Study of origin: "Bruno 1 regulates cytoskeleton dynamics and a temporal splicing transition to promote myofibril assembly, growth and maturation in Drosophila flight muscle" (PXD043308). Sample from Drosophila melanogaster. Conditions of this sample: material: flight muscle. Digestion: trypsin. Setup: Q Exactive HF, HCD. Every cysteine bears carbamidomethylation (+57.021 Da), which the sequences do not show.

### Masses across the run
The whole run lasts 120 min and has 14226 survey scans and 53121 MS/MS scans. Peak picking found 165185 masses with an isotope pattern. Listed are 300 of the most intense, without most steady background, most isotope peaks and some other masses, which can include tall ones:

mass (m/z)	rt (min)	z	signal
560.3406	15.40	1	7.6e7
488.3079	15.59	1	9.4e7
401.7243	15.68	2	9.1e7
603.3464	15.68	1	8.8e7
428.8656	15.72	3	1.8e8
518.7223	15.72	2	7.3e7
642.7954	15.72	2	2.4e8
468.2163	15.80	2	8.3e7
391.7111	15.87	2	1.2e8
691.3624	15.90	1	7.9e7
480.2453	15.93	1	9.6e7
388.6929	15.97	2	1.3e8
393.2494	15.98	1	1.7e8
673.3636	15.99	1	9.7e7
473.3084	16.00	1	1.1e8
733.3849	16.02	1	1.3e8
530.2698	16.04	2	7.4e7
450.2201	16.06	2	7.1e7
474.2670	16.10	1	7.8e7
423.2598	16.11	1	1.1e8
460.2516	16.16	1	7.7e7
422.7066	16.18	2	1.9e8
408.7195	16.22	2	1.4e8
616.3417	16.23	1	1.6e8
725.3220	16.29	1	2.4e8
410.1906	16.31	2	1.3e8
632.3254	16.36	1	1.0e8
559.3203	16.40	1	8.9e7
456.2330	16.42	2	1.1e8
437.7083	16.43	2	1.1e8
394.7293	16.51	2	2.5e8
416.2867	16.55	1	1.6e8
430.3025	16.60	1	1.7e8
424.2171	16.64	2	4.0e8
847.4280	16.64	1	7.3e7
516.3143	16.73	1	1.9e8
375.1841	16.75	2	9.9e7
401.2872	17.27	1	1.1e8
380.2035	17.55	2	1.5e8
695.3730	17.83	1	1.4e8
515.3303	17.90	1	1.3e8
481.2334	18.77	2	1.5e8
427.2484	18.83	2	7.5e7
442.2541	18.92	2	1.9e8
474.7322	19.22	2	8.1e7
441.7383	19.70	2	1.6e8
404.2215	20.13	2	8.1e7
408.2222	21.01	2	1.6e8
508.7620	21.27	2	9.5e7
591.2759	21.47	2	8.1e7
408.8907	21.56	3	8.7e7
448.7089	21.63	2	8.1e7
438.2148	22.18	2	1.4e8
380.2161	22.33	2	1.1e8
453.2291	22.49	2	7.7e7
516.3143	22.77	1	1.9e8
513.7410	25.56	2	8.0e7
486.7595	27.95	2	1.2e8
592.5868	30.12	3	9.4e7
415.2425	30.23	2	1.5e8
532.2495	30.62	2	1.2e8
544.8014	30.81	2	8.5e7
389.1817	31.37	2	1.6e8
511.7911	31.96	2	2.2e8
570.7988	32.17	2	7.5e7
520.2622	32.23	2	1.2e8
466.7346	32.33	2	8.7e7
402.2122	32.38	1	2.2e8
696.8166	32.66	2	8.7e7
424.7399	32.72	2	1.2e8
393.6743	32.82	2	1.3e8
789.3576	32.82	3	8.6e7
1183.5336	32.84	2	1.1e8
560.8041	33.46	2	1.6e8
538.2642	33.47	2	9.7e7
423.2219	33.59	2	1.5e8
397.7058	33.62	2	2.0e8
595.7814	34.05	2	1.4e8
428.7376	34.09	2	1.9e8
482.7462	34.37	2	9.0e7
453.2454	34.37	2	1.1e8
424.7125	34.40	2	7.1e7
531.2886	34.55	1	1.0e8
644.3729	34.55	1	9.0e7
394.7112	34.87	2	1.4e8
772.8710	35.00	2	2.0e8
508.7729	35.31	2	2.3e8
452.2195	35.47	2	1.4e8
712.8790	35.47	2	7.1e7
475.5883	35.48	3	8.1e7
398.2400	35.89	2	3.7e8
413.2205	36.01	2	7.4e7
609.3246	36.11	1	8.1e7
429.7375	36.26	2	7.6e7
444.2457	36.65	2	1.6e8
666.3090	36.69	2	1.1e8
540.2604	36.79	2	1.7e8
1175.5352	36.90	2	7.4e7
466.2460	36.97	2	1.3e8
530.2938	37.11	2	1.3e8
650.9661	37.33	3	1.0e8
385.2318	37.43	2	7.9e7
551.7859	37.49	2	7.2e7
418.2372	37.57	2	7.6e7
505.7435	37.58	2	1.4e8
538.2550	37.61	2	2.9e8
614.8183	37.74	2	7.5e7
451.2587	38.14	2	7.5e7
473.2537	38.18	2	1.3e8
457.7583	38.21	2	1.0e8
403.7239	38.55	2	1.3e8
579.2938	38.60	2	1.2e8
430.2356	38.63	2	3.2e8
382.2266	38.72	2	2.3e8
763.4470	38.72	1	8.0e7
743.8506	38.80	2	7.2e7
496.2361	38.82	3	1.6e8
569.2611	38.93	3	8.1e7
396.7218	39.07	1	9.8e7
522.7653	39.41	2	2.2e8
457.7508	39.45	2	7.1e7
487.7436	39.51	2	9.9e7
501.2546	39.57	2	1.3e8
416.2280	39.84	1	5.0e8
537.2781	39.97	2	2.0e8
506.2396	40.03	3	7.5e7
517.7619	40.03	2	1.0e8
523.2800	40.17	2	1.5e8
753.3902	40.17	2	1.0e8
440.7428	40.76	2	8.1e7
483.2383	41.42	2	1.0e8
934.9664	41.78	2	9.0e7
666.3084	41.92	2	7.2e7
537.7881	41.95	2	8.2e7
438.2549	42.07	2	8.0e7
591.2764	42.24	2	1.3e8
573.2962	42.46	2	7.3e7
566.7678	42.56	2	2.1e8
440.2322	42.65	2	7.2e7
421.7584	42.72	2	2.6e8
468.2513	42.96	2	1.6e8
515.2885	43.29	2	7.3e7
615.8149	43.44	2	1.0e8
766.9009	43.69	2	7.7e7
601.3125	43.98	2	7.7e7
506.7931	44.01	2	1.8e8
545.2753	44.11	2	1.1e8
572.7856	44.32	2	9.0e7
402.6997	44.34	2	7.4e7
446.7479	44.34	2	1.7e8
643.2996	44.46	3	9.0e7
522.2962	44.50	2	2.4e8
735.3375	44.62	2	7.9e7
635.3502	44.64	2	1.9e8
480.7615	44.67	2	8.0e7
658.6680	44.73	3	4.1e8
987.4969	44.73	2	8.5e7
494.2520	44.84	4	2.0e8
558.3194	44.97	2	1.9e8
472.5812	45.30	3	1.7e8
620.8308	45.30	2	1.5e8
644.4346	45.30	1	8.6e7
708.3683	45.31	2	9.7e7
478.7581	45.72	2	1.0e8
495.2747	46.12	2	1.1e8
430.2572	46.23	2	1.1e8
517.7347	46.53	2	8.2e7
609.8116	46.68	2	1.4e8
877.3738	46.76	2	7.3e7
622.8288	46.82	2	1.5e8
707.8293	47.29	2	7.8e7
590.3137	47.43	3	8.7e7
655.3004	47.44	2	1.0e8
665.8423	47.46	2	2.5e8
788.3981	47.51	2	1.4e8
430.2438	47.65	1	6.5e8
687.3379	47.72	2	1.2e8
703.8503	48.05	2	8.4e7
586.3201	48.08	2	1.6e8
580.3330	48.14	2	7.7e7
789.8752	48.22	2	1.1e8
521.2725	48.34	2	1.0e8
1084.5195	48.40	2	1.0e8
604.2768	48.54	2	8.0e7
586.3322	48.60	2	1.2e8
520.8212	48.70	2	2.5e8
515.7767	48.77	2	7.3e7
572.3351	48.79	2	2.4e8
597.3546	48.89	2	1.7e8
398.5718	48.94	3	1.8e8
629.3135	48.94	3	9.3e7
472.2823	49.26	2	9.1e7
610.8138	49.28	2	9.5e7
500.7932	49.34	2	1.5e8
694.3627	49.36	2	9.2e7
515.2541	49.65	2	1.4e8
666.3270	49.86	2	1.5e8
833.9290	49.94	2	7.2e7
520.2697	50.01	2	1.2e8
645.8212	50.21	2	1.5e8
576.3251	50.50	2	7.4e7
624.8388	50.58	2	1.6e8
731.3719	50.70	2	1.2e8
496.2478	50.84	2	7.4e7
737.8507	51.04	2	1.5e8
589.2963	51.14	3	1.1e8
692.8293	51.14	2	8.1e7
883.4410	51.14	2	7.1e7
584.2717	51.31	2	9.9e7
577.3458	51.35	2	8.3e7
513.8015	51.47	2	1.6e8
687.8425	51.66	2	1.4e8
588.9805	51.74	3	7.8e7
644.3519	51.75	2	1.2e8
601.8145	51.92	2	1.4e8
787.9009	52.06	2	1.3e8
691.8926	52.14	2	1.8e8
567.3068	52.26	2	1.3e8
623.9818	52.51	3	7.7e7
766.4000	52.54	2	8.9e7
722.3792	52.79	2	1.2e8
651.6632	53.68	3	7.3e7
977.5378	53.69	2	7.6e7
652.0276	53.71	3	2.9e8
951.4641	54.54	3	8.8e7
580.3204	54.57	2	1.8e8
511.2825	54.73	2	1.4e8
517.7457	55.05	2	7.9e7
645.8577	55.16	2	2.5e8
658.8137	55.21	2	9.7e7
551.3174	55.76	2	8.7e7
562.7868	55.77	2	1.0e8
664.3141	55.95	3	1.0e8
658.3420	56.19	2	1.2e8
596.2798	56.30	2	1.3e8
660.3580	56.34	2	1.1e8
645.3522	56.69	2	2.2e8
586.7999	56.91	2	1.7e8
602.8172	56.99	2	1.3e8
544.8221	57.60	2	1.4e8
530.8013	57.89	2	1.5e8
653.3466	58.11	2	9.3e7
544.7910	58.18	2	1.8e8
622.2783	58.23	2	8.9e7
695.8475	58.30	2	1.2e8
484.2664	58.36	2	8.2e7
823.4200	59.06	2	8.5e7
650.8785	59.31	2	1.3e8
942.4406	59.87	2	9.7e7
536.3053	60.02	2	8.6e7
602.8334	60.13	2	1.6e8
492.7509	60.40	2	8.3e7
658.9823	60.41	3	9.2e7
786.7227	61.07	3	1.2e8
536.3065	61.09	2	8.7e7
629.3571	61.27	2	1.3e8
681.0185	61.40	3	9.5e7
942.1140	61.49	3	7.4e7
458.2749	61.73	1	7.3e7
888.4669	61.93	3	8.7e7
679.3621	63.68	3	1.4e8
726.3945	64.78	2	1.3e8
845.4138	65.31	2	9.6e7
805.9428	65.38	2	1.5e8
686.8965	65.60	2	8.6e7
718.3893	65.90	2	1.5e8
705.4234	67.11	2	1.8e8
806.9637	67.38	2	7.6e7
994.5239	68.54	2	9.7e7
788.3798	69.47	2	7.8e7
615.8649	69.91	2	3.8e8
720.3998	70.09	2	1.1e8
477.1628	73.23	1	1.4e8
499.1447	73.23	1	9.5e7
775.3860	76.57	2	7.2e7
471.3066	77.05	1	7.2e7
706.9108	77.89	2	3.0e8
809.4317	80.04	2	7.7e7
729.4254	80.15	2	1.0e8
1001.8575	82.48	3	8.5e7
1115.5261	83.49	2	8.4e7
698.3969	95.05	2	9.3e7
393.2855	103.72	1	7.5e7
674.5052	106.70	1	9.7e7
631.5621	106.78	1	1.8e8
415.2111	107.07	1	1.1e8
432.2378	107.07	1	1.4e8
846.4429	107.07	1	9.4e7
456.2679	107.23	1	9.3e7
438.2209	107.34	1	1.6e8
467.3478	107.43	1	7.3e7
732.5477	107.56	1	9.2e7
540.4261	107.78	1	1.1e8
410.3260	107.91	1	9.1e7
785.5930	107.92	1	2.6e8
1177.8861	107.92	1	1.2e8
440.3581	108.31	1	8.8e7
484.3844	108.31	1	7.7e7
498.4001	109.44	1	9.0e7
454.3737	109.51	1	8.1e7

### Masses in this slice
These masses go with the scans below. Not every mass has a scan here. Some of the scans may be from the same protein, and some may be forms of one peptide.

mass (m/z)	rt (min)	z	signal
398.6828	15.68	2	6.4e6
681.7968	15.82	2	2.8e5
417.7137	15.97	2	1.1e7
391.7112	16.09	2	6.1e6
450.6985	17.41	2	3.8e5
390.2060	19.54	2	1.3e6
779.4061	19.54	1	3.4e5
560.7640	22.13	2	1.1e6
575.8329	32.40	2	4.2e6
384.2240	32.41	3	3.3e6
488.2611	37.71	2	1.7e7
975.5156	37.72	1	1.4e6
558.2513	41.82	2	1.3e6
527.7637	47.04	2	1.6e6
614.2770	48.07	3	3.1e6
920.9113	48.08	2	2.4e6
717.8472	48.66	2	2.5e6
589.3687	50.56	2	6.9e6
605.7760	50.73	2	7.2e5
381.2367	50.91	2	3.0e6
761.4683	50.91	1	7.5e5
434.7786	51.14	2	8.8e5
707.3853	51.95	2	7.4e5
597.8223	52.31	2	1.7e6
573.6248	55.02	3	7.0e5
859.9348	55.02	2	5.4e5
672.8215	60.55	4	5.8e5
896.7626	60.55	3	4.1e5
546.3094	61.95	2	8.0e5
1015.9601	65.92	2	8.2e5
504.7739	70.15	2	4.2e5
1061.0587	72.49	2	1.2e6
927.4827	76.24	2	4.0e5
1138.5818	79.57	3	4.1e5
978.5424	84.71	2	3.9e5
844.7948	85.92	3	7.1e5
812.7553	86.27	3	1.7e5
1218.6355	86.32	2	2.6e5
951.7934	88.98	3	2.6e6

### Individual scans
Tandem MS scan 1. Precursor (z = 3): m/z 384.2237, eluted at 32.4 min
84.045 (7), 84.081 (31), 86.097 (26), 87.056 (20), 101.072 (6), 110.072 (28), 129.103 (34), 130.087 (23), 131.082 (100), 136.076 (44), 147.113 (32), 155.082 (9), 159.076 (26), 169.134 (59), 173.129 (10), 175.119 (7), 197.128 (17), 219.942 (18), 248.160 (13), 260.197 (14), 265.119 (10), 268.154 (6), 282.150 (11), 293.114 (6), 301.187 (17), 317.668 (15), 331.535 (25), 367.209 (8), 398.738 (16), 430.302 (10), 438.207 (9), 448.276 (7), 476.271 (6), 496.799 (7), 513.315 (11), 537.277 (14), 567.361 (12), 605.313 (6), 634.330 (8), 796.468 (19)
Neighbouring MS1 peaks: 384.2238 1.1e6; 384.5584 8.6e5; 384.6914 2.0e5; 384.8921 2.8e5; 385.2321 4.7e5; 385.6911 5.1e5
Best hit: SAPVTQHAVLK
Reliability: 99%
Protein: Cuticular protein 76Bd, isoform C (Cpr76Bd, M9PFX4)
Assigned peaks:
131.08	a(2)
169.13	internal PV-CO
129.10	y(1)-H2O
147.11	y(1)
84.08	immonium K-NH3
110.07	immonium H
86.10	immonium L/I
159.08	b(2)
331.54	y(9)+++
130.09	y(1)-NH3
796.47	y(7)
197.13	internal PV
398.74	y(7)++
260.20	y(2)
567.36	y(5)
430.30	y(4)
438.21	internal TQHA
634.33	internal PVTQHA
448.28	y(8)++
84.05	immonium Q-NH3
496.80	y(9)++
101.07	immonium Q

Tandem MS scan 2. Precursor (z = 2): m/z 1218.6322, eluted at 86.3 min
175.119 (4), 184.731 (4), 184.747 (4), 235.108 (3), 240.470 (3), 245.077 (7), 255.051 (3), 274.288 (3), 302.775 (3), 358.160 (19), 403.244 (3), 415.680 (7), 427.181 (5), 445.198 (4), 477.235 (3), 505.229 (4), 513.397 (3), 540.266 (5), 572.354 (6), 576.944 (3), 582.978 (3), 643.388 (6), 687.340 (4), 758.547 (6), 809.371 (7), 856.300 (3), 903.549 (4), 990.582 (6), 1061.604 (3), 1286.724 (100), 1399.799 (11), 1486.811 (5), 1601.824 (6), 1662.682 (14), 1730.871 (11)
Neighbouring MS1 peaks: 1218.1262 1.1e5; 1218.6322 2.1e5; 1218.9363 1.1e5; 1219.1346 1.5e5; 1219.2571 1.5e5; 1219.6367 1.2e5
Best hit: DELFSLEDSLPQASFIAGLNLR picked at isotope +1
Reliability: 99%
Protein: Protein singed (sn, Q24524)
Assigned peaks:
1286.72	y(12)
358.16	b(3)
1399.80	y(13)
245.08	b(2)
643.39	y(6)
990.58	y(9)
572.35	y(5)
1486.81	y(14)
903.55	y(8)
687.34	b(6)-H2O
505.23	b(4)
175.12	y(1)
1061.60	y(10)
477.24	a(4)
235.11	internal FS

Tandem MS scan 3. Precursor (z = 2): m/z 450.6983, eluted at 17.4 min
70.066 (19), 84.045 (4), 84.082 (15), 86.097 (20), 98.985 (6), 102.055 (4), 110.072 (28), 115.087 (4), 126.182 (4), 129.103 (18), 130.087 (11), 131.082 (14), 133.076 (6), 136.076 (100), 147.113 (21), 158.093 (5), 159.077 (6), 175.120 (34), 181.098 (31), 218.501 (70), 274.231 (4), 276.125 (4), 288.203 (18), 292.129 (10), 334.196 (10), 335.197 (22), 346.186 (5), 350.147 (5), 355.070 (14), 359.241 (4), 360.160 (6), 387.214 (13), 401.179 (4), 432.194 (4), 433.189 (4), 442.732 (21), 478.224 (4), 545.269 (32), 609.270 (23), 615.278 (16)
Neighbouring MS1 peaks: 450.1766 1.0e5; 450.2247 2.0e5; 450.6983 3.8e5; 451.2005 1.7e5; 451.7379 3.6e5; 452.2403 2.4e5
Best hit: YQASM(ox)ER
Reliability: 75%
Protein: Guanine nucleotide-binding protein subunit gamma-e (Ggamma30A, Q9NFZ3), if the peptide is right
Assigned peaks:
136.08	immonium Y
175.12	y(1)
545.27	y(5)-CH4SO
609.27	y(5)
292.13	b(2)
360.16	y(6)-H2O++
158.09	y(1)-NH3
433.19	y(3)-H2O
432.19	b(4)-H2O
102.06	immonium E
84.05	immonium E-H2O

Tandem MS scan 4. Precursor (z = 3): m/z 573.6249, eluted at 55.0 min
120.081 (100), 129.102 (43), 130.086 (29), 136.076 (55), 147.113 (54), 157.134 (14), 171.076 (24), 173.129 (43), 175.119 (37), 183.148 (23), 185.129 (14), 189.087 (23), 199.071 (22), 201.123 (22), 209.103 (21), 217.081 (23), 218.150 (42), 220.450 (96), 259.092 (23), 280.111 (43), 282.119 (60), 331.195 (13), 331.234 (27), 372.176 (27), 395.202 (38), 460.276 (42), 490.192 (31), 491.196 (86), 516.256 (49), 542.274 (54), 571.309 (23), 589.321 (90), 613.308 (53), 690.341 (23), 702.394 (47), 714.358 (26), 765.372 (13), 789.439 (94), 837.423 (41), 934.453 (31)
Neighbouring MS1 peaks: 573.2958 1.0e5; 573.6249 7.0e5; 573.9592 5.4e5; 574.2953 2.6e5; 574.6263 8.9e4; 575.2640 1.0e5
Best hit: SGHLFATSESIEEIAK
Reliability: 99%
Protein: Protein singed (sn, Q24524)
Assigned peaks:
120.08	immonium F
789.44	y(7)
589.32	y(5)
282.12	b(3)
147.11	y(1)
542.27	b(5)
613.31	b(6)
702.39	y(6)
129.10	y(1)-H2O
218.15	y(2)
460.28	y(4)
395.20	b(4)
130.09	y(1)-NH3
331.23	y(3)
372.18	internal IEE
714.36	b(7)
171.08	internal TS-H2O
259.09	internal EE
189.09	internal TS
571.31	y(5)-H2O
217.08	internal SE
199.07	internal SE-H2O
201.12	y(2)-NH3
185.13	internal IA
157.13	internal IA-CO

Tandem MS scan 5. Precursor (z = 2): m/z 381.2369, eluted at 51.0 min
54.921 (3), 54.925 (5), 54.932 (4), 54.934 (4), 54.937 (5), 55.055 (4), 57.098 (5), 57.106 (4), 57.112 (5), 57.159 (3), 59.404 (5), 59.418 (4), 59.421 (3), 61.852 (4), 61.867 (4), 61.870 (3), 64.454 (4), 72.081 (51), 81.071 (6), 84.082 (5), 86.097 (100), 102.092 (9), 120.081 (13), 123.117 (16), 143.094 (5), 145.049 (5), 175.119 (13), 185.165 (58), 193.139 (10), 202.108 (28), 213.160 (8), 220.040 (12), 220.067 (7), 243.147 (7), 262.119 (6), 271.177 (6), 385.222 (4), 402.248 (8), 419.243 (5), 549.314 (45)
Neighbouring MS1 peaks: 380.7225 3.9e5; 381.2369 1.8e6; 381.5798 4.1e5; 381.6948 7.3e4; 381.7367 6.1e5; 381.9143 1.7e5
Best hit: LVFGGIR
Reliability: 85%
Protein: HDC07362 (HDC07362, Q6IG38)
Assigned peaks:
86.10	immonium L/I
185.17	a(2)
72.08	immonium V
549.31	y(5)
175.12	y(1)
120.08	immonium F
213.16	b(2)
402.25	y(4)
262.12	internal FGG
271.18	y(2)-NH3
385.22	y(4)-NH3

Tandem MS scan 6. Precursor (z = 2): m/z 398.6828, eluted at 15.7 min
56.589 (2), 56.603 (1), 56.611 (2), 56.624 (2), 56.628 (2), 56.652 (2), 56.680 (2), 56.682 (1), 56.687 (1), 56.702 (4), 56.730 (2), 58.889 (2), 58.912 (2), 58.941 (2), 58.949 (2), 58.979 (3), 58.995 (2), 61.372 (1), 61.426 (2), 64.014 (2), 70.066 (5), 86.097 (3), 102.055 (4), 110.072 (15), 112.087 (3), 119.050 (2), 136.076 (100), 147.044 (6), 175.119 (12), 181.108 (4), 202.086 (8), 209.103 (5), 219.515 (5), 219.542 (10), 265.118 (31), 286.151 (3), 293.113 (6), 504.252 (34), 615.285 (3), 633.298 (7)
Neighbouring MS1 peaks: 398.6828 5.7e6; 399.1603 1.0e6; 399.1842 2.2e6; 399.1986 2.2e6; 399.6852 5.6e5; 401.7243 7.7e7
Best hit: none found

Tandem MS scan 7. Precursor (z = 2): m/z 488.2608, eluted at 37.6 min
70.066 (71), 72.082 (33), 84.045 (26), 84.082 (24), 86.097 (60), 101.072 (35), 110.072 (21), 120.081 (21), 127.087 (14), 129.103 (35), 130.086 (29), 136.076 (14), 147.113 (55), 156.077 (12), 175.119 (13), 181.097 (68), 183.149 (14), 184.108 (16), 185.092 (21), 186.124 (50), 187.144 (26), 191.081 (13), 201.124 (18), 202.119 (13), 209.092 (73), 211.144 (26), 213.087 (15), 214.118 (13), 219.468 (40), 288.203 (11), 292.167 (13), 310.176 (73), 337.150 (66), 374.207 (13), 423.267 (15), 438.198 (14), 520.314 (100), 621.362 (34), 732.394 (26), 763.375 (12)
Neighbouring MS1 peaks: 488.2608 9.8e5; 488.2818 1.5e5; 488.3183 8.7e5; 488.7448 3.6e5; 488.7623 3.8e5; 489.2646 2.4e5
Best hit: EPQTPLYK
Reliability: 99%
Protein: Large ribosomal subunit protein eL20 (RpL18A, P41093)
Assigned peaks:
520.31	y(4)
310.18	y(2)
209.09	b(2)-H2O
70.07	immonium P
337.15	b(3)-H2O
86.10	immonium L/I
147.11	y(1)
129.10	y(1)-H2O
101.07	immonium Q
621.36	y(5)
130.09	y(1)-NH3
211.14	internal PL
732.39	y(6)-NH3
84.05	immonium E-H2O
84.08	immonium K-NH3
438.20	b(4)-H2O
183.15	internal PL-CO
136.08	immonium Y
374.21	internal PLY
292.17	y(2)-H2O

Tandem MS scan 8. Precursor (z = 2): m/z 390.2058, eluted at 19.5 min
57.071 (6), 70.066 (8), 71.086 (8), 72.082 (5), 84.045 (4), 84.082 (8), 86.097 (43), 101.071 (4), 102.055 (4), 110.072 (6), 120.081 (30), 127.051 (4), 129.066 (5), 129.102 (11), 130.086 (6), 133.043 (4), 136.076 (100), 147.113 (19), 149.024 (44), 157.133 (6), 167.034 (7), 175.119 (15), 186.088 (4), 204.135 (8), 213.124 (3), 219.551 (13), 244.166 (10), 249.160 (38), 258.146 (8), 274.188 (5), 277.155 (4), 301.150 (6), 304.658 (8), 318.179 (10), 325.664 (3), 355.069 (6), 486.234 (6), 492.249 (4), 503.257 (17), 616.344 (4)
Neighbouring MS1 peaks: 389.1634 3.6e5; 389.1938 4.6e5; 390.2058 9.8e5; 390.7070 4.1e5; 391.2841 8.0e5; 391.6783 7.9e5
Best hit: YLNANGK
Reliability: 99%
Protein: Protein singed (sn, Q24524)
Assigned peaks:
136.08	immonium Y
86.10	immonium L/I
249.16	a(2)
147.11	y(1)
503.26	y(5)
129.10	y(1)-H2O
318.18	y(3)
84.08	immonium K-NH3
204.14	y(2)
301.15	y(3)-NH3
130.09	y(1)-NH3
486.23	y(5)-NH3
186.09	internal NA
616.34	y(6)
277.16	b(2)

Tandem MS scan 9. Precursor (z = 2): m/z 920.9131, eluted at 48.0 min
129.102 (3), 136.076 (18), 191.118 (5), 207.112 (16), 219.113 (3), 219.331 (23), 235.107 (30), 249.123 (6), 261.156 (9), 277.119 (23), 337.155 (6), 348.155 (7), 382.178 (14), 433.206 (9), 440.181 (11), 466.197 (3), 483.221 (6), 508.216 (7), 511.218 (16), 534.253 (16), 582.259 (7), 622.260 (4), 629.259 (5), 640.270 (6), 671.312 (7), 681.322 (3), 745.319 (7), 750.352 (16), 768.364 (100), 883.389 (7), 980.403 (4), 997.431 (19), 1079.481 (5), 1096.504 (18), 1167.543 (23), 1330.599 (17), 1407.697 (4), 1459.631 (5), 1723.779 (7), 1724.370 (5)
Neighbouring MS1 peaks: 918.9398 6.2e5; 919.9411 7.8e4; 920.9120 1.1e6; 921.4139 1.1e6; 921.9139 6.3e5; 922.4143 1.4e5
Best hit: YAFEYAVNDPHTGDNK
Reliability: 99%
Protein: Cuticular protein 76Bd, isoform C (Cpr76Bd, M9PFX4)
Assigned peaks:
768.36	y(7)
235.11	b(2)
277.12	internal FE
1167.54	y(11)
997.43	y(9)
1096.50	y(10)
136.08	immonium Y
1330.60	y(12)
534.25	y(5)
750.35	y(7)-H2O
207.11	a(2)
511.22	b(4)
382.18	b(3)
440.18	internal FEY
261.16	y(2)
433.21	y(4)
508.22	internal PHTGD
671.31	y(6)
745.32	b(6)
883.39	y(8)
348.16	internal AFE
483.22	a(4)
249.12	internal FE-CO
1079.48	y(10)-NH3
1459.63	y(13)
191.12	internal AF-CO
622.26	internal PHTGDN
980.40	y(9)-NH3
129.10	y(1)-H2O
219.11	internal AF

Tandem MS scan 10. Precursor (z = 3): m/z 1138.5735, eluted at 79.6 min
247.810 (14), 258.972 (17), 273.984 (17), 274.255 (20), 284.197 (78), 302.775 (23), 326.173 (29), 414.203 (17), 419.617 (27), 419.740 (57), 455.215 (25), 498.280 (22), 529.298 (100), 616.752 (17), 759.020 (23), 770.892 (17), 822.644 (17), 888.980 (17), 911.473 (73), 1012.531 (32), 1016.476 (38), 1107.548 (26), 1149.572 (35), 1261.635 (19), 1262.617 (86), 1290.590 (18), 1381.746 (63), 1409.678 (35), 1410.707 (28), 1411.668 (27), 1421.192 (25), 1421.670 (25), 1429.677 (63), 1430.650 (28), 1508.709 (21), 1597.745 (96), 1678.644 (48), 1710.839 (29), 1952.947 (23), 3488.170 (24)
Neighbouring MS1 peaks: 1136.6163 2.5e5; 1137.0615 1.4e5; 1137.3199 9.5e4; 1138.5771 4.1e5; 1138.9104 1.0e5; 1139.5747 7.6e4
Best hit: not identified

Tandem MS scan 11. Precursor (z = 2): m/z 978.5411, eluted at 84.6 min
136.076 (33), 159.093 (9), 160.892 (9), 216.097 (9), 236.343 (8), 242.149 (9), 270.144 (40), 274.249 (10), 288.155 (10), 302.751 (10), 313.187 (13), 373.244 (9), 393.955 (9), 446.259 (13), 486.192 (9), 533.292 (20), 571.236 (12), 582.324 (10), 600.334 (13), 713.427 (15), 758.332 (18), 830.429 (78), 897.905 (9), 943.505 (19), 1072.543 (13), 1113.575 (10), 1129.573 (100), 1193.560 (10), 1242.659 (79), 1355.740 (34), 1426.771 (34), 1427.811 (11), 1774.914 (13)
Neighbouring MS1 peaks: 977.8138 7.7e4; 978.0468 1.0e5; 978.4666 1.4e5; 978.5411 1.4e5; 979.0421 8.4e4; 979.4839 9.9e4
Best hit: SSLIQAILGELPAESGEIK picked at isotope +1
Reliability: 99%
Protein: FI20146p1 (Dme_CG7627, Q9VLN6)
Assigned peaks:
1129.57	y(11)
1242.66	y(12)
830.43	y(8)
270.14	b(3)-H2O
1426.77	y(14)
1355.74	y(13)
533.29	y(5)
943.51	y(9)
713.43	b(7)
446.26	y(4)
313.19	internal IQA
600.33	b(6)
1072.54	y(10)
571.24	internal PAESGE
582.32	b(6)-H2O
288.16	b(3)
242.15	internal IQ

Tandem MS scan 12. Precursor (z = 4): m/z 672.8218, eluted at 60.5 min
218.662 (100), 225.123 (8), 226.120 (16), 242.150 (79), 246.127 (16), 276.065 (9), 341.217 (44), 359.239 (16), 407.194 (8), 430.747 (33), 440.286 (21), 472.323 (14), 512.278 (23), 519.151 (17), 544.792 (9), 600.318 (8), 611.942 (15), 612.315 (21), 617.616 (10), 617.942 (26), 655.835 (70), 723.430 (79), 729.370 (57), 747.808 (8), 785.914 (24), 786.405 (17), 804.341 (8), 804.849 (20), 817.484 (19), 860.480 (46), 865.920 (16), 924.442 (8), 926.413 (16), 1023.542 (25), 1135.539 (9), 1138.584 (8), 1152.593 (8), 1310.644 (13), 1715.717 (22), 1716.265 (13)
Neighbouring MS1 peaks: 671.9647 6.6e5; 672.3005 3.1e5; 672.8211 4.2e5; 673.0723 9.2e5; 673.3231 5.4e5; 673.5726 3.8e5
Best hit: LQVVCNEDCLFSAEYHGGHLALR
Reliability: 99%
Protein: Protein singed (sn, Q24524)
Assigned peaks:
242.15	b(2)
723.43	y(7)
655.84	y(12)++
729.37	y(13)++
860.48	y(8)
341.22	b(3)
430.75	y(8)++
1023.54	y(9)
785.91	y(14)++
512.28	y(9)++
612.32	y(11)++
440.29	b(4)
519.15	internal CNED
865.92	y(15)++
359.24	y(3)
472.32	y(4)
1310.64	y(12)
276.07	internal DC
1152.59	y(10)
600.32	b(5)
225.12	b(2)-NH3

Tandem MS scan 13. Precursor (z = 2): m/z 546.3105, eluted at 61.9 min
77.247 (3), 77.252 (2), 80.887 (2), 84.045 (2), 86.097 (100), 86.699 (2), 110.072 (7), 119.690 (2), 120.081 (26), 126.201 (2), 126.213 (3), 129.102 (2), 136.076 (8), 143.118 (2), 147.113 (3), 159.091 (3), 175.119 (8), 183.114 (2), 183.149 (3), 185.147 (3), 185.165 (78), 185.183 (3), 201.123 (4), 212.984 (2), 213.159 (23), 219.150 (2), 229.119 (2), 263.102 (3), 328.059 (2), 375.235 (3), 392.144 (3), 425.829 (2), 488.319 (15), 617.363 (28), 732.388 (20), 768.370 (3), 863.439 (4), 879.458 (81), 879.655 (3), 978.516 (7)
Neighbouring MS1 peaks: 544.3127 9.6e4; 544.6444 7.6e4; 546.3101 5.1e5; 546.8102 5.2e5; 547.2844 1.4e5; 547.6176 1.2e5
Best hit: IVFDELSLR
Reliability: 99%
Protein: FI20146p1 (Dme_CG7627, Q9VLN6)
Assigned peaks:
86.10	immonium L/I
879.46	y(7)
185.17	a(2)
617.36	y(5)
120.08	immonium F
213.16	b(2)
732.39	y(6)
488.32	y(4)
175.12	y(1)
978.52	y(8)
201.12	internal LS
263.10	internal FD
375.24	y(3)
392.14	internal FDE
84.05	immonium E-H2O
183.11	internal LS-H2O

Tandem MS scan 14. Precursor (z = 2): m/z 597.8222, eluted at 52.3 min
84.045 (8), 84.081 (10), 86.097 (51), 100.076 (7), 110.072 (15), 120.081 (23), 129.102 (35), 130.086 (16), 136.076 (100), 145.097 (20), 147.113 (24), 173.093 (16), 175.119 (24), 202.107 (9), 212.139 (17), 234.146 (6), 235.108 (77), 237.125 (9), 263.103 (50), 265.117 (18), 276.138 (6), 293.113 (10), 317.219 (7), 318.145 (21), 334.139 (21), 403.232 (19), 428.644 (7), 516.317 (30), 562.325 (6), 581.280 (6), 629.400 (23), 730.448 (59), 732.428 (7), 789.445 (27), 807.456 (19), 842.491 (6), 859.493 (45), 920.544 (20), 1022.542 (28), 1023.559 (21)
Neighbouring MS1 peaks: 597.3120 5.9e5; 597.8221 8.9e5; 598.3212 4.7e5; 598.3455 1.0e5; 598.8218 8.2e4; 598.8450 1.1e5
Best hit: ATYETILVER
Reliability: 99%
Protein: Protein singed (sn, Q24524)
Assigned peaks:
136.08	immonium Y
730.45	y(6)
86.10	immonium L/I
859.49	y(7)
516.32	y(4)
175.12	y(1)
629.40	y(5)
318.15	b(3)-H2O
145.10	a(2)
403.23	y(3)
265.12	internal TY
173.09	b(2)
293.11	internal YE
237.13	internal TY-CO
84.05	immonium E-H2O
Looks chimeric with: DFAAGGISAAVSK/2 at m/z 597.31, with y(1) 147.11, y(2) 234.15, b(2) 263.10, b(3) 334.14, y(6) 562.33, y(8) 732.43, y(9) 789.45

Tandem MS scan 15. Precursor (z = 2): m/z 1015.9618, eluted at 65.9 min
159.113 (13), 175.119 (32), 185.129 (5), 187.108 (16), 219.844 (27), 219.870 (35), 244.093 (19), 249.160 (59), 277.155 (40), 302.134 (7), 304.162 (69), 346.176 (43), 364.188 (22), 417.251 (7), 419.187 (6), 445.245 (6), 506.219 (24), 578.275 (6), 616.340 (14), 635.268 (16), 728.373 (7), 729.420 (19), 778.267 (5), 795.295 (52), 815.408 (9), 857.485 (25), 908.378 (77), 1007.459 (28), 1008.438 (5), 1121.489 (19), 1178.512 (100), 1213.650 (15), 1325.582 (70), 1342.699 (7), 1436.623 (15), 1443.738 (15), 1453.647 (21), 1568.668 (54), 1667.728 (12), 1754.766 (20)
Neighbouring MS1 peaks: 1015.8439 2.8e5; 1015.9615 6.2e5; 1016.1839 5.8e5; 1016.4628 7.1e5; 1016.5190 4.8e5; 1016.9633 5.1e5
Best hit: YLSVDQFGNVLCESDER
Reliability: 99%
Protein: Protein singed (sn, Q24524)
Assigned peaks:
1178.51	y(10)
908.38	y(7)
1325.58	y(11)
304.16	y(2)
249.16	a(2)
1568.67	y(13)
795.30	y(6)
346.18	b(3)-H2O
277.16	b(2)
175.12	y(1)
506.22	y(4)
364.19	b(3)
1453.65	y(12)
1754.77	y(15)
244.09	internal DQ
1121.49	y(9)
635.27	y(5)
187.11	internal SV
1436.62	y(12)-NH3
159.11	internal SV-CO
1667.73	y(14)
302.13	internal SVD
419.19	y(3)
445.25	b(4)-H2O
778.27	y(6)-NH3

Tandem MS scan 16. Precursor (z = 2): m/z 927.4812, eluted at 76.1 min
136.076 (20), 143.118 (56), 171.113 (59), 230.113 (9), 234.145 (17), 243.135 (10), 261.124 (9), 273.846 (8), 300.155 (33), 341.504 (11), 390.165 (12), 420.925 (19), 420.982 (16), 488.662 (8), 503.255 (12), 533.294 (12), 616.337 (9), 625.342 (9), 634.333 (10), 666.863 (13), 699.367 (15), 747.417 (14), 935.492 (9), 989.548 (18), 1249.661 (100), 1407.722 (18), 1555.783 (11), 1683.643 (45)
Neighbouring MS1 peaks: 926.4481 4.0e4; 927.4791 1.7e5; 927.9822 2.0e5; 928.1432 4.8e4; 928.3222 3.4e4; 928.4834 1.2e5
Best hit: AVEFGTPYELLTLADSK
Reliability: 99%
Protein: FI20146p1 (Dme_CG7627, Q9VLN6)
Assigned peaks:
1249.66	y(11)
171.11	b(2)
143.12	a(2)
300.16	b(3)
136.08	immonium Y
989.55	y(9)
1407.72	y(13)
234.15	y(2)
747.42	y(7)
666.86	y(12)-H2O++
390.17	internal PYE
533.29	y(5)
634.33	y(6)
243.14	internal EL
616.34	y(6)-H2O
625.34	y(11)++
261.12	internal PY

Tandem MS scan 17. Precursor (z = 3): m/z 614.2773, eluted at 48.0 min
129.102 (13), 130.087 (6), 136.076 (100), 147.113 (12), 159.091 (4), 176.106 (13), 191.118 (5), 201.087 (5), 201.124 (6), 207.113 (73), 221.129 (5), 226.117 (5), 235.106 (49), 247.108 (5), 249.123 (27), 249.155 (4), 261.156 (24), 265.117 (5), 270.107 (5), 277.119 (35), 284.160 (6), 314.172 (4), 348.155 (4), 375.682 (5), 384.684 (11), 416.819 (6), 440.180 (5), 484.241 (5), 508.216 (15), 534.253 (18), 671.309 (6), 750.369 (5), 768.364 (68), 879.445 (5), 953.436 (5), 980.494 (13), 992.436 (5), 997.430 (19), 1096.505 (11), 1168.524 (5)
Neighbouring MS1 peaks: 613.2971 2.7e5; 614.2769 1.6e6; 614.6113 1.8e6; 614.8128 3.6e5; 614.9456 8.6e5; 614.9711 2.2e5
Same neutral mass as scan 9, at another charge and at about the same time. Recurring here: that scan's b(2), y(2), y(5), y(6), y(7), y(9) and y(10).
Best hit: YAFEYAVNDPHTGDNK
Reliability: 99%
Protein: Cuticular protein 76Bd, isoform C (Cpr76Bd, M9PFX4)
Assigned peaks:
136.08	immonium Y
207.11	a(2)
768.36	y(7)
235.11	b(2)
277.12	internal FE
249.12	internal FE-CO
261.16	y(2)
997.43	y(9)
534.25	y(5)
508.22	internal PHTGD
129.10	y(1)-H2O
147.11	y(1)
384.68	y(7)++
1096.51	y(10)
130.09	y(1)-NH3
671.31	y(6)
375.68	y(7)-H2O++
440.18	internal FEY
348.16	internal AFE

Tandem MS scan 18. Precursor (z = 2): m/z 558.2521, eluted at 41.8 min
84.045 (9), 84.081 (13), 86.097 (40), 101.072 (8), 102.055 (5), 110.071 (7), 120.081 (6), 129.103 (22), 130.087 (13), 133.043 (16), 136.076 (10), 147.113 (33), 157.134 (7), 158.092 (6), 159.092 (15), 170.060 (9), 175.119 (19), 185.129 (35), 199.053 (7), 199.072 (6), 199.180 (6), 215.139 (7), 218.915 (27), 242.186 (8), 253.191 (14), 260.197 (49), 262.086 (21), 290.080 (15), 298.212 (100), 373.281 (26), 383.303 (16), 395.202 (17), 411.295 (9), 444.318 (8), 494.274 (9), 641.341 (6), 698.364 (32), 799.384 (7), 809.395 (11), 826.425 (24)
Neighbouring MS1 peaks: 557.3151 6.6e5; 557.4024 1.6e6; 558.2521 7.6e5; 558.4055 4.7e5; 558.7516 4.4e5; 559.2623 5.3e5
Best hit: CEQGFVGYR
Reliability: 99%
Protein: Protein singed (sn, Q24524)
Assigned peaks:
698.36	y(6)
826.43	y(7)
262.09	a(2)
175.12	y(1)
395.20	y(3)
133.04	a(1)
290.08	b(2)
809.40	y(7)-NH3
136.08	immonium Y
494.27	y(4)
84.05	immonium E-H2O
101.07	immonium Q
120.08	immonium F
641.34	y(5)
158.09	y(1)-NH3
102.06	immonium E

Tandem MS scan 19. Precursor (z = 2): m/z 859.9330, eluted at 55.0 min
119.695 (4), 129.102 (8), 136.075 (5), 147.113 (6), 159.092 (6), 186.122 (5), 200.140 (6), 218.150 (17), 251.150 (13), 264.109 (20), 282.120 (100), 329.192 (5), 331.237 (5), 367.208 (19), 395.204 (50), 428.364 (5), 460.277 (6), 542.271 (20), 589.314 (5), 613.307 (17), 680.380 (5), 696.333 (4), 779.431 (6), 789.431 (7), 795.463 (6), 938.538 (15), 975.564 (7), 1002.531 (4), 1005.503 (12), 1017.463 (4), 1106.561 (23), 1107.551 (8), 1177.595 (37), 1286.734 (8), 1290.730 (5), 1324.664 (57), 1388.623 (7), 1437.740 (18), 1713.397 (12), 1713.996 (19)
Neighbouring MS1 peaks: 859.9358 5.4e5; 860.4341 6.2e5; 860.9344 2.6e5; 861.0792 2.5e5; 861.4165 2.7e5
The same neutral mass as scan 4, at another charge and at about the same time. Recurring here: that scan's b(5), b(6), y(1), y(2), y(3), y(4), y(5) and y(7).
Best hit: SGHLFATSESIEEIAK
Reliability: 99%
Protein: Protein singed (sn, Q24524)
Assigned peaks:
282.12	b(3)
1324.66	y(12)
395.20	b(4)
1177.60	y(11)
1106.56	y(10)
542.27	b(5)
264.11	b(3)-H2O
367.21	a(4)
1437.74	y(13)
218.15	y(2)
613.31	b(6)
251.15	internal HL
1005.50	y(9)
129.10	y(1)-H2O
1388.62	b(13)
789.43	y(7)
147.11	y(1)
460.28	y(4)
200.14	y(2)-H2O
331.24	y(3)
589.31	y(5)
1017.46	b(10)

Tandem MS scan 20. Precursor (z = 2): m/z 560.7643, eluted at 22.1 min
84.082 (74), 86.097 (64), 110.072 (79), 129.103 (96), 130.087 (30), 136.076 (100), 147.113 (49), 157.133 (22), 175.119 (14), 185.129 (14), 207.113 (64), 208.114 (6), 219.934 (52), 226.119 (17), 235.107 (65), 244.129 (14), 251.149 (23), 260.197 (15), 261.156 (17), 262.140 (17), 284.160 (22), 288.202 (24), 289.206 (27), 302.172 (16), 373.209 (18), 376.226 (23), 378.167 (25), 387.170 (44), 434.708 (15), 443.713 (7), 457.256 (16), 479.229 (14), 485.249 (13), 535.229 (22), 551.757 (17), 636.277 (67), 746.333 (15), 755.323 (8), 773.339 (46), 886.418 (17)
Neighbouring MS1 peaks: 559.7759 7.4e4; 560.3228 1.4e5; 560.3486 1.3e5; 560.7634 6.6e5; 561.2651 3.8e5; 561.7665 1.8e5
Best hit: YALHTCNNK
Reliability: 99%
Protein: Protein singed (sn, Q24524)
Assigned peaks:
136.08	immonium Y
129.10	y(1)-H2O
110.07	immonium H
84.08	immonium K-NH3
636.28	y(5)
235.11	b(2)
207.11	a(2)
86.10	immonium L/I
147.11	y(1)
773.34	y(6)
387.17	y(6)++
130.09	y(1)-NH3
378.17	y(6)-H2O++
251.15	internal LH
535.23	y(4)
157.13	internal AL-CO
886.42	y(7)
551.76	prec-H2O++
261.16	y(2)
457.26	a(4)
746.33	b(6)
434.71	y(7)-H2O++
185.13	internal AL
244.13	y(2)-NH3
479.23	y(8)++
485.25	b(4)
755.32	y(6)-H2O
443.71	y(7)++

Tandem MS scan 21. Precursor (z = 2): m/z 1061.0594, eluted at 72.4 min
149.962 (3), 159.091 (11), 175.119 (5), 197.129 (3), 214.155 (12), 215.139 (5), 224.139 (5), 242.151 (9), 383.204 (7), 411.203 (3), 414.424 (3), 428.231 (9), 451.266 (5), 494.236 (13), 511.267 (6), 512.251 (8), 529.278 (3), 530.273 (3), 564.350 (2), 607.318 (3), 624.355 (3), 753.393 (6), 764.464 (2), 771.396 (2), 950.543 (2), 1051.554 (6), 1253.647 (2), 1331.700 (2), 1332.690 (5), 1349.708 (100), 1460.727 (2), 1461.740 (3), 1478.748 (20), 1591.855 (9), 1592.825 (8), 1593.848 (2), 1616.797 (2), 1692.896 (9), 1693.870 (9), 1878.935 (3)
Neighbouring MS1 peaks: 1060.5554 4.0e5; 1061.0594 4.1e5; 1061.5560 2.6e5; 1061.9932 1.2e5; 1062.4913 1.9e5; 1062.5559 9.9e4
Best hit: QLWTLEPSNTGESIIYLR picked at isotope +1
Reliability: 99%
Protein: Protein singed (sn, Q24524)
Assigned peaks:
1349.71	y(12)
1478.75	y(13)
214.16	a(2)
159.09	immonium W
1692.90	y(15)
242.15	b(2)
1591.86	y(14)
428.23	b(3)
512.25	b(4)-NH3
1051.55	prec-H2O++
511.27	b(4)-H2O
753.39	b(6)-H2O
224.14	b(2)-H2O
1332.69	y(12)-NH3
215.14	internal TL
451.27	y(3)
175.12	y(1)
411.20	b(3)-NH3
624.36	b(5)-H2O
529.28	b(4)
1878.94	y(16)
197.13	internal TL-H2O
1461.74	y(13)-NH3
950.54	y(8)
764.46	y(6)
1460.73	y(13)-H2O
771.40	b(6)
1331.70	y(12)-H2O
564.35	y(4)

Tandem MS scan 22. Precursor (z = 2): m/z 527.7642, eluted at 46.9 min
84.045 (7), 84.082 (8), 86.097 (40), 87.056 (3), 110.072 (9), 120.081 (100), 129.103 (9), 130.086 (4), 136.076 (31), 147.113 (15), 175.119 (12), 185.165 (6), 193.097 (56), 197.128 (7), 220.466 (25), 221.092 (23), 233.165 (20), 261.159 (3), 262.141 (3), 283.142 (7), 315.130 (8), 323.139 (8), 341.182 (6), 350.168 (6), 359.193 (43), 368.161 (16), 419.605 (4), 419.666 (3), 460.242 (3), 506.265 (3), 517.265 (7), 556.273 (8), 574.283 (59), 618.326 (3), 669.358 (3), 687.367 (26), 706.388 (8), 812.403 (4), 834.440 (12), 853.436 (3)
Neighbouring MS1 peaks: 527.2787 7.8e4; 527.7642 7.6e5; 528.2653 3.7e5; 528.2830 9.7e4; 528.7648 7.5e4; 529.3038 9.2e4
Best hit: GYFLGGTPDK
Reliability: 99%
Protein: Protein singed (sn, Q24524)
Assigned peaks:
120.08	immonium F
574.28	y(6)
193.10	a(2)
359.19	y(3)
86.10	immonium L/I
136.08	immonium Y
687.37	y(7)
221.09	b(2)
233.17	internal FL-CO
368.16	b(3)
147.11	y(1)
834.44	y(8)
129.10	y(1)-H2O
556.27	y(6)-H2O
84.08	immonium K-NH3
517.27	y(5)
341.18	y(3)-H2O
130.09	y(1)-NH3
261.16	internal FL
262.14	y(2)
460.24	y(4)
669.36	y(7)-H2O

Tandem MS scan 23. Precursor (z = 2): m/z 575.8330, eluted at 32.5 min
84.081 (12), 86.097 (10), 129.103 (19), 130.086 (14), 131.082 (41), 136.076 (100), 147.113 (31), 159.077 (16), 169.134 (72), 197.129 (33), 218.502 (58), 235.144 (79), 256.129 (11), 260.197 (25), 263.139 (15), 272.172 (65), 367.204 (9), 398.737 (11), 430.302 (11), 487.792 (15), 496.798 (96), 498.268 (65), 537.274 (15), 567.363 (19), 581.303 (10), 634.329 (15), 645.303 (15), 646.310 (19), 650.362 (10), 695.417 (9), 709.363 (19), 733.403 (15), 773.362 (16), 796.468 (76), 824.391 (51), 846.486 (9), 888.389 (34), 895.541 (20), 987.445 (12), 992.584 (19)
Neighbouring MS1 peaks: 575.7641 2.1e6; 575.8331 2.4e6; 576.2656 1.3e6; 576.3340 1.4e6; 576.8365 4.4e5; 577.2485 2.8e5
The same neutral mass as scan 1, in a different charge state and at about the same time. Shared peaks include that scan's b(2), y(1), y(2), y(4), y(5), y(7), y(7)++ and y(9)++.
Best hit: SAPVTQHAVLK
Reliability: 99%
Protein: Cuticular protein 76Bd, isoform C (Cpr76Bd, M9PFX4)
Assigned peaks:
496.80	y(9)++
796.47	y(7)
131.08	a(2)
147.11	y(1)
260.20	y(2)
895.54	y(8)
992.58	y(9)
129.10	y(1)-H2O
567.36	y(5)
159.08	b(2)
487.79	y(9)-H2O++
634.33	internal PVTQHA
130.09	y(1)-NH3
84.08	immonium K-NH3
256.13	b(3)
430.30	y(4)
398.74	y(7)++
86.10	immonium L/I
695.42	y(6)

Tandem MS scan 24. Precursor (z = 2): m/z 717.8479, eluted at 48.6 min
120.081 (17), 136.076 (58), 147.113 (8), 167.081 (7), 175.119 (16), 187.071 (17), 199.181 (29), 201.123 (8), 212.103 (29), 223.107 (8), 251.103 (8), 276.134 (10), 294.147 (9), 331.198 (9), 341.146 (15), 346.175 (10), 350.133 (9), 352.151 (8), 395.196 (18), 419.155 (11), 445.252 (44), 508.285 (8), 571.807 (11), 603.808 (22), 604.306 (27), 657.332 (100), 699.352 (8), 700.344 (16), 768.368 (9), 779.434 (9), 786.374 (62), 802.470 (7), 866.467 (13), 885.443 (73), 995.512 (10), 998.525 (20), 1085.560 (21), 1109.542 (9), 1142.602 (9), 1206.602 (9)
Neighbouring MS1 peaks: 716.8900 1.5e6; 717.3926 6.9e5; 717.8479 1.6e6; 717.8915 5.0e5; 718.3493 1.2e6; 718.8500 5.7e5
Best hit: GEYSLVEPDGNVR
Reliability: 99%
Protein: Cuticular protein 76Bd, isoform C (Cpr76Bd, M9PFX4)
Assigned peaks:
657.33	y(6)
885.44	y(8)
786.37	y(7)
136.08	immonium Y
445.25	y(4)
1085.56	y(10)
998.53	y(9)
187.07	b(2)
175.12	y(1)
419.16	b(4)-H2O
768.37	y(7)-H2O
350.13	b(3)
201.12	internal SL
223.11	internal YS-CO
251.10	internal YS
Looks chimeric with: IIPNESGTLITM(ox)K/2 at m/z 716.89, with y(1) 147.11, y(2) 294.15, y(3) 395.20, y(7) 779.43, y(8) 866.47, y(9) 995.51, y(11) 1206.60

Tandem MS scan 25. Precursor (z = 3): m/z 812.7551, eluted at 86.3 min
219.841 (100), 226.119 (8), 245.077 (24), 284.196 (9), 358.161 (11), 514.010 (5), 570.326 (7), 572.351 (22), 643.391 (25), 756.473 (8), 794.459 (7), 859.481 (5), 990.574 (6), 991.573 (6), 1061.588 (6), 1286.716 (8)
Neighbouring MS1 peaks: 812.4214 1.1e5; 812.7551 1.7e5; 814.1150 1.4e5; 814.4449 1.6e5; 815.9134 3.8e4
Best hit: DELFSLEDSLPQASFIAGLNLR picked at isotope +1
Reliability: 90%
Protein: Protein singed (sn, Q24524)
Assigned peaks:
643.39	y(6)
245.08	b(2)
572.35	y(5)
358.16	b(3)
1286.72	y(12)
756.47	y(7)
226.12	internal PQ
991.57	y(9) isotope
990.57	y(9)

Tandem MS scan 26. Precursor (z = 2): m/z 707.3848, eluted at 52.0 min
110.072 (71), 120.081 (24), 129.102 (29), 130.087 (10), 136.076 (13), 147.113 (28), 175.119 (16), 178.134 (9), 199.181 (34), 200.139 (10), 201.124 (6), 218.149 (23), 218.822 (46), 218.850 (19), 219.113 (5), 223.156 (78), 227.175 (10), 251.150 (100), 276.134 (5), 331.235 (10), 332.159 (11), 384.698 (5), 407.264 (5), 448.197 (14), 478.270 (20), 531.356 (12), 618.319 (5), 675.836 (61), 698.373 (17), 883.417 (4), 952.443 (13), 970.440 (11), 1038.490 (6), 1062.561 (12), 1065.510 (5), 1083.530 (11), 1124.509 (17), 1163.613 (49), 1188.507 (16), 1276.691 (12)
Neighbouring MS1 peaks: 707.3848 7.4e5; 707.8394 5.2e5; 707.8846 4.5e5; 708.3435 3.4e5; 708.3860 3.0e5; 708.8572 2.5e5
Best hit: HLTTSEVDSLLAK
Reliability: 99%
Protein: Nondiscriminating glutamyl-tRNA synthetase EARS2, mitochondrial (CG4573-RA, B5RJ44)
Assigned peaks:
251.15	b(2)
223.16	a(2)
110.07	immonium H
1163.61	y(11)
199.18	internal LL-CO
129.10	y(1)-H2O
147.11	y(1)
218.15	y(2)
698.37	prec-H2O++
952.44	b(9)-H2O
1276.69	y(12)
531.36	y(5)
1062.56	y(10)
970.44	b(9)
1083.53	b(10)
130.09	y(1)-NH3
331.24	y(3)
200.14	y(2)-H2O
227.18	internal LL
201.12	y(2)-NH3
1065.51	b(10)-H2O
384.70	b(7)++
883.42	b(8)

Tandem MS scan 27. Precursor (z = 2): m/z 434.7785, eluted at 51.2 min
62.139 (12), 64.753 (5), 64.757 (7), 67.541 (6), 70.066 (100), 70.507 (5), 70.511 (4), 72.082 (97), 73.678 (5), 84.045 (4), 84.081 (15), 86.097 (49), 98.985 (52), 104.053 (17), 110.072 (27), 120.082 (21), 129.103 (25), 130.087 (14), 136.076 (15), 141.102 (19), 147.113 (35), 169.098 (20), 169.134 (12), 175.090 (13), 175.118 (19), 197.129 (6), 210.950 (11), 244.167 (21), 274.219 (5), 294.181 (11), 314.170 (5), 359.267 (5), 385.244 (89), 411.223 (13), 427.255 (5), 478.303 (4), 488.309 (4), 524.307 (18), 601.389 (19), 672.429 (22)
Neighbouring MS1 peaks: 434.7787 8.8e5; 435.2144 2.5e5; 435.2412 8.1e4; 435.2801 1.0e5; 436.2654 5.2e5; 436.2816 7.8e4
Best hit: VPALELVK
Reliability: 99%
Protein: Glutathione S-transferase omega class (CG6662, D1KS75)
Assigned peaks:
70.07	immonium P
72.08	immonium V
385.24	y(7)++
86.10	immonium L/I
147.11	y(1)
129.10	y(1)-H2O
672.43	y(6)
169.10	internal PA
141.10	internal PA-CO
601.39	y(5)
524.31	internal PALEL
84.08	immonium K-NH3
130.09	y(1)-NH3
411.22	internal PALE
169.13	a(2)
197.13	b(2)
427.26	internal ALEL
359.27	y(3)
314.17	internal ALE
488.31	y(4)
84.05	immonium E-H2O

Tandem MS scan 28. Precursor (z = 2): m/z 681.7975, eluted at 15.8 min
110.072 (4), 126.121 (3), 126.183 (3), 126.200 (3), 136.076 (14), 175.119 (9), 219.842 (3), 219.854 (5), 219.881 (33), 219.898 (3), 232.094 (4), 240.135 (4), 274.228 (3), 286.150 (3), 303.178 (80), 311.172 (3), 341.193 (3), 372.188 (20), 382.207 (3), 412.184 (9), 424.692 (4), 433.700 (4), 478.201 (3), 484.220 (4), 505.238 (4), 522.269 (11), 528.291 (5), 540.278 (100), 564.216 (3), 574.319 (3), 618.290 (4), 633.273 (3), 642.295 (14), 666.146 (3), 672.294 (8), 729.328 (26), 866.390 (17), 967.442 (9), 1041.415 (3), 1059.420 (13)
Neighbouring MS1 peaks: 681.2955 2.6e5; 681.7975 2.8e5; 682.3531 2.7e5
Best hit: SGSYTHSHSDQR picked at isotope +1
Reliability: 99%
Protein: FI20146p1 (Dme_CG7627, Q9VLN6)
Assigned peaks:
303.18	y(2)
729.33	y(6)
866.39	y(7)
136.08	immonium Y
642.30	y(5)
1059.42	b(10)
175.12	y(1)
967.44	y(8)
672.29	prec-H2O++
110.07	immonium H
424.69	y(7)-H2O++
505.24	y(4)
484.22	y(8)++
232.09	b(3)
433.70	y(7)++
633.27	b(6)
1041.42	b(10)-H2O
286.15	y(2)-NH3
478.20	b(5)-H2O

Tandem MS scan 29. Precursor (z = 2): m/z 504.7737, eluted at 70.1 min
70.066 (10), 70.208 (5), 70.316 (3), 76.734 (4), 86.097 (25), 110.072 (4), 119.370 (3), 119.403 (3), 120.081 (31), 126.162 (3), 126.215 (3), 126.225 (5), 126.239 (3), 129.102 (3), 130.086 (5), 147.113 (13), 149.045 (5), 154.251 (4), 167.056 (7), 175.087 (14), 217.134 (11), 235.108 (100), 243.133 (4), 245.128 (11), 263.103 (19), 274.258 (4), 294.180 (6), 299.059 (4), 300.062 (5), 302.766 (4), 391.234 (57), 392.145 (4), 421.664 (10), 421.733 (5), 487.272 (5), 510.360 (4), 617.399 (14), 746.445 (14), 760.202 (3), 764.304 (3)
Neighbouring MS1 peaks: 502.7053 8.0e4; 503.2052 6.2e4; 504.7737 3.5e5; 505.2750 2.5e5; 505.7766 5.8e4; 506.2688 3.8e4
Best hit: DFELLPFK
Reliability: 99%
Protein: FI20146p1 (Dme_CG7627, Q9VLN6)
Assigned peaks:
235.11	a(2)
391.23	y(3)
120.08	immonium F
86.10	immonium L/I
263.10	b(2)
746.45	y(6)
617.40	y(5)
147.11	y(1)
217.13	internal PF-CO
245.13	internal PF
70.07	immonium P
294.18	y(2)
130.09	y(1)-NH3
392.15	b(3)
243.13	internal EL
129.10	y(1)-H2O

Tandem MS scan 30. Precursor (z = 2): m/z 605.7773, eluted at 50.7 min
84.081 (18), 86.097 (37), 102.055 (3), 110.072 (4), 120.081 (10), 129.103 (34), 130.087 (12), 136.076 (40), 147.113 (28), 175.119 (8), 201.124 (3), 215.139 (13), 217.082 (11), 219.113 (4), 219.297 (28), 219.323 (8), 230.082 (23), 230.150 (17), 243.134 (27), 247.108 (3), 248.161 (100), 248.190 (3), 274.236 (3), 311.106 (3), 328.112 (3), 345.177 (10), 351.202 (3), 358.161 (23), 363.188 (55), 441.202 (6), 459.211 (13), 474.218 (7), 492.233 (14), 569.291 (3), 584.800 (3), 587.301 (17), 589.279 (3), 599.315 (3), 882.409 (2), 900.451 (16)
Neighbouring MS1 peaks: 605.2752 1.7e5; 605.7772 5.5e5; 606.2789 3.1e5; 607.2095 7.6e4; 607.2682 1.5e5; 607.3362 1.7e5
Best hit: YM(ox)TAETFGFK
Reliability: 90%
Protein: Protein singed (sn, Q24524)
Assigned peaks:
136.08	immonium Y
129.10	y(1)-H2O
147.11	y(1)
84.08	immonium K-NH3
900.45	y(8)
130.09	y(1)-NH3
120.08	immonium F
599.32	y(5)
311.11	b(2)
351.20	y(3)
102.06	immonium E
247.11	b(2)-CH4SO

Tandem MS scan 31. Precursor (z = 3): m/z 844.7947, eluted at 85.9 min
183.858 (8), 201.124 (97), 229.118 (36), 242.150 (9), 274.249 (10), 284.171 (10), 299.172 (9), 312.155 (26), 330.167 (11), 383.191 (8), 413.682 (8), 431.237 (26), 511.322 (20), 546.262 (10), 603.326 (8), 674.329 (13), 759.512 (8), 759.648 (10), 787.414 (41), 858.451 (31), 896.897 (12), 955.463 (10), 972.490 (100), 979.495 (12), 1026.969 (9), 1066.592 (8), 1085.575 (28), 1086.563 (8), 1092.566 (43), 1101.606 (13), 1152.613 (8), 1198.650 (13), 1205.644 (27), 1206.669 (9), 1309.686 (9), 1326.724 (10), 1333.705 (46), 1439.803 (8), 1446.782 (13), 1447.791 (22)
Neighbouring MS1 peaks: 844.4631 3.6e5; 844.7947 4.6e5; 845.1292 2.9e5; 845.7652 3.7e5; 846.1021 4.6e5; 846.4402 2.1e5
Best hit: DLTAEQLAHLLQLINAIQDFHK picked at isotope +1
Reliability: 99%
Protein: Nondiscriminating glutamyl-tRNA synthetase EARS2, mitochondrial (CG4573-RA, B5RJ44)
Assigned peaks:
972.49	y(8)
201.12	a(2)
1333.71	b(12)
1092.57	b(10)
787.41	y(6)
229.12	b(2)
858.45	y(7)
1085.58	y(9)
1205.64	b(11)
312.16	b(3)-H2O
431.24	y(3)
1447.79	b(13) isotope
1198.65	y(10)
674.33	y(5)
1101.61	y(19)++
1446.78	b(13)
979.50	b(9)
330.17	b(3)
546.26	y(4)
955.46	y(8)-NH3
284.17	y(2)
1326.72	y(11)
299.17	internal INA
242.15	internal QL
1309.69	y(11)-NH3
1439.80	y(12)
603.33	b(11)++
383.19	b(4)-H2O

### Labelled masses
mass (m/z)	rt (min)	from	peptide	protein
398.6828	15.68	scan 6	unassigned	-
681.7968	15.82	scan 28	SGSYTHSHSDQR picked at isotope +1	FI20146p1 (Q9VLN6)
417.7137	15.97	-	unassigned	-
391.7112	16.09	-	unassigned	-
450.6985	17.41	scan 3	YQASM(ox)ER (uncertain)	Ggamma30A, if the peptide is right
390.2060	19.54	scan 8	YLNANGK	sn
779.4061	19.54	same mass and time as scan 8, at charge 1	YLNANGK	sn
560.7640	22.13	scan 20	YALHTCNNK	sn
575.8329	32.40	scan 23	SAPVTQHAVLK	Cpr76Bd
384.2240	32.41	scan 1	SAPVTQHAVLK	Cpr76Bd
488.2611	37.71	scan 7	EPQTPLYK	RpL18A
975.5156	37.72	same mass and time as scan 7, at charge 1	EPQTPLYK	RpL18A
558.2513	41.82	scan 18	CEQGFVGYR	sn
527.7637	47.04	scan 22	GYFLGGTPDK	sn
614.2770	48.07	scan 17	YAFEYAVNDPHTGDNK	Cpr76Bd
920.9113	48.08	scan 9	YAFEYAVNDPHTGDNK	Cpr76Bd
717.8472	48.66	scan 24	GEYSLVEPDGNVR	Cpr76Bd
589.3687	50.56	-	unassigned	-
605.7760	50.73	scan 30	YM(ox)TAETFGFK	sn
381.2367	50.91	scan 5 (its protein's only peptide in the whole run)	LVFGGIR	HDC07362 (Q6IG38) (rests on one peptide)
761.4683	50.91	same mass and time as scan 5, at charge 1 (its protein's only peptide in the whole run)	LVFGGIR	HDC07362 (Q6IG38) (rests on one peptide)
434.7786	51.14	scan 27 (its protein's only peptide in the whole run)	VPALELVK	Glutathione S-transferase omega class (D1KS75) (rests on one peptide)
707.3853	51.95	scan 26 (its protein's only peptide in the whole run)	HLTTSEVDSLLAK	Nondiscriminating glutamyl-tRNA synthetase EARS2, mitochondrial (B5RJ44) (rests on one peptide)
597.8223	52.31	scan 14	ATYETILVER	sn
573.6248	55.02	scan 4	SGHLFATSESIEEIAK	sn
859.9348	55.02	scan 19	SGHLFATSESIEEIAK	sn
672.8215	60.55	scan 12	LQVVCNEDCLFSAEYHGGHLALR	sn
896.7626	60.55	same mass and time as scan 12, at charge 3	LQVVCNEDCLFSAEYHGGHLALR	sn
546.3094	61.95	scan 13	IVFDELSLR	FI20146p1 (Q9VLN6)
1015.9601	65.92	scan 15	YLSVDQFGNVLCESDER	sn
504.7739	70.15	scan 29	DFELLPFK	FI20146p1 (Q9VLN6)
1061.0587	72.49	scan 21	QLWTLEPSNTGESIIYLR picked at isotope +1	sn
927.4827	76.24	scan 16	AVEFGTPYELLTLADSK	FI20146p1 (Q9VLN6)
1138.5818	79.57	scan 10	unassigned	-
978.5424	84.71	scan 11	SSLIQAILGELPAESGEIK picked at isotope +1	FI20146p1 (Q9VLN6)
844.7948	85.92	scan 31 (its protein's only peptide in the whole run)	DLTAEQLAHLLQLINAIQDFHK picked at isotope +1	Nondiscriminating glutamyl-tRNA synthetase EARS2, mitochondrial (B5RJ44) (rests on one peptide)
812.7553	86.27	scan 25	DELFSLEDSLPQASFIAGLNLR picked at isotope +1	sn
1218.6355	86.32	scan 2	DELFSLEDSLPQASFIAGLNLR picked at isotope +1	sn
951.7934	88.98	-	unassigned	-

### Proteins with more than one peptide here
- Scans 1, 9, 17, 23 and 24: 3 peptides of Cuticular protein 76Bd, isoform C (Cpr76Bd, M9PFX4). These scans cover residues 1130-1140, 1156-1171 and 1184-1196 of its 1231 residues.
- Scans 2, 4, 8, 12, 14, 15, 18, 19, 20, 21, 22, 25 and 30: 11 peptides of Protein singed (sn, Q24524). These scans cover residues 36-45, 57-74, 80-96, 122-131, 201-239, 265-286, 376-391, 406-414 and 426-435 of its 512 residues.
- Scans 11, 13, 16, 28 and 29: 5 peptides of FI20146p1 (Dme_CG7627, Q9VLN6). These scans cover residues 487-505, 551-558, 683-694, 1091-1099 and 1304-1320 of its 1355 residues.
- Scans 26 and 31: 2 peptides of Nondiscriminating glutamyl-tRNA synthetase EARS2, mitochondrial (CG4573-RA, B5RJ44). These scans cover residues 171-183 and 439-460 of its 529 residues.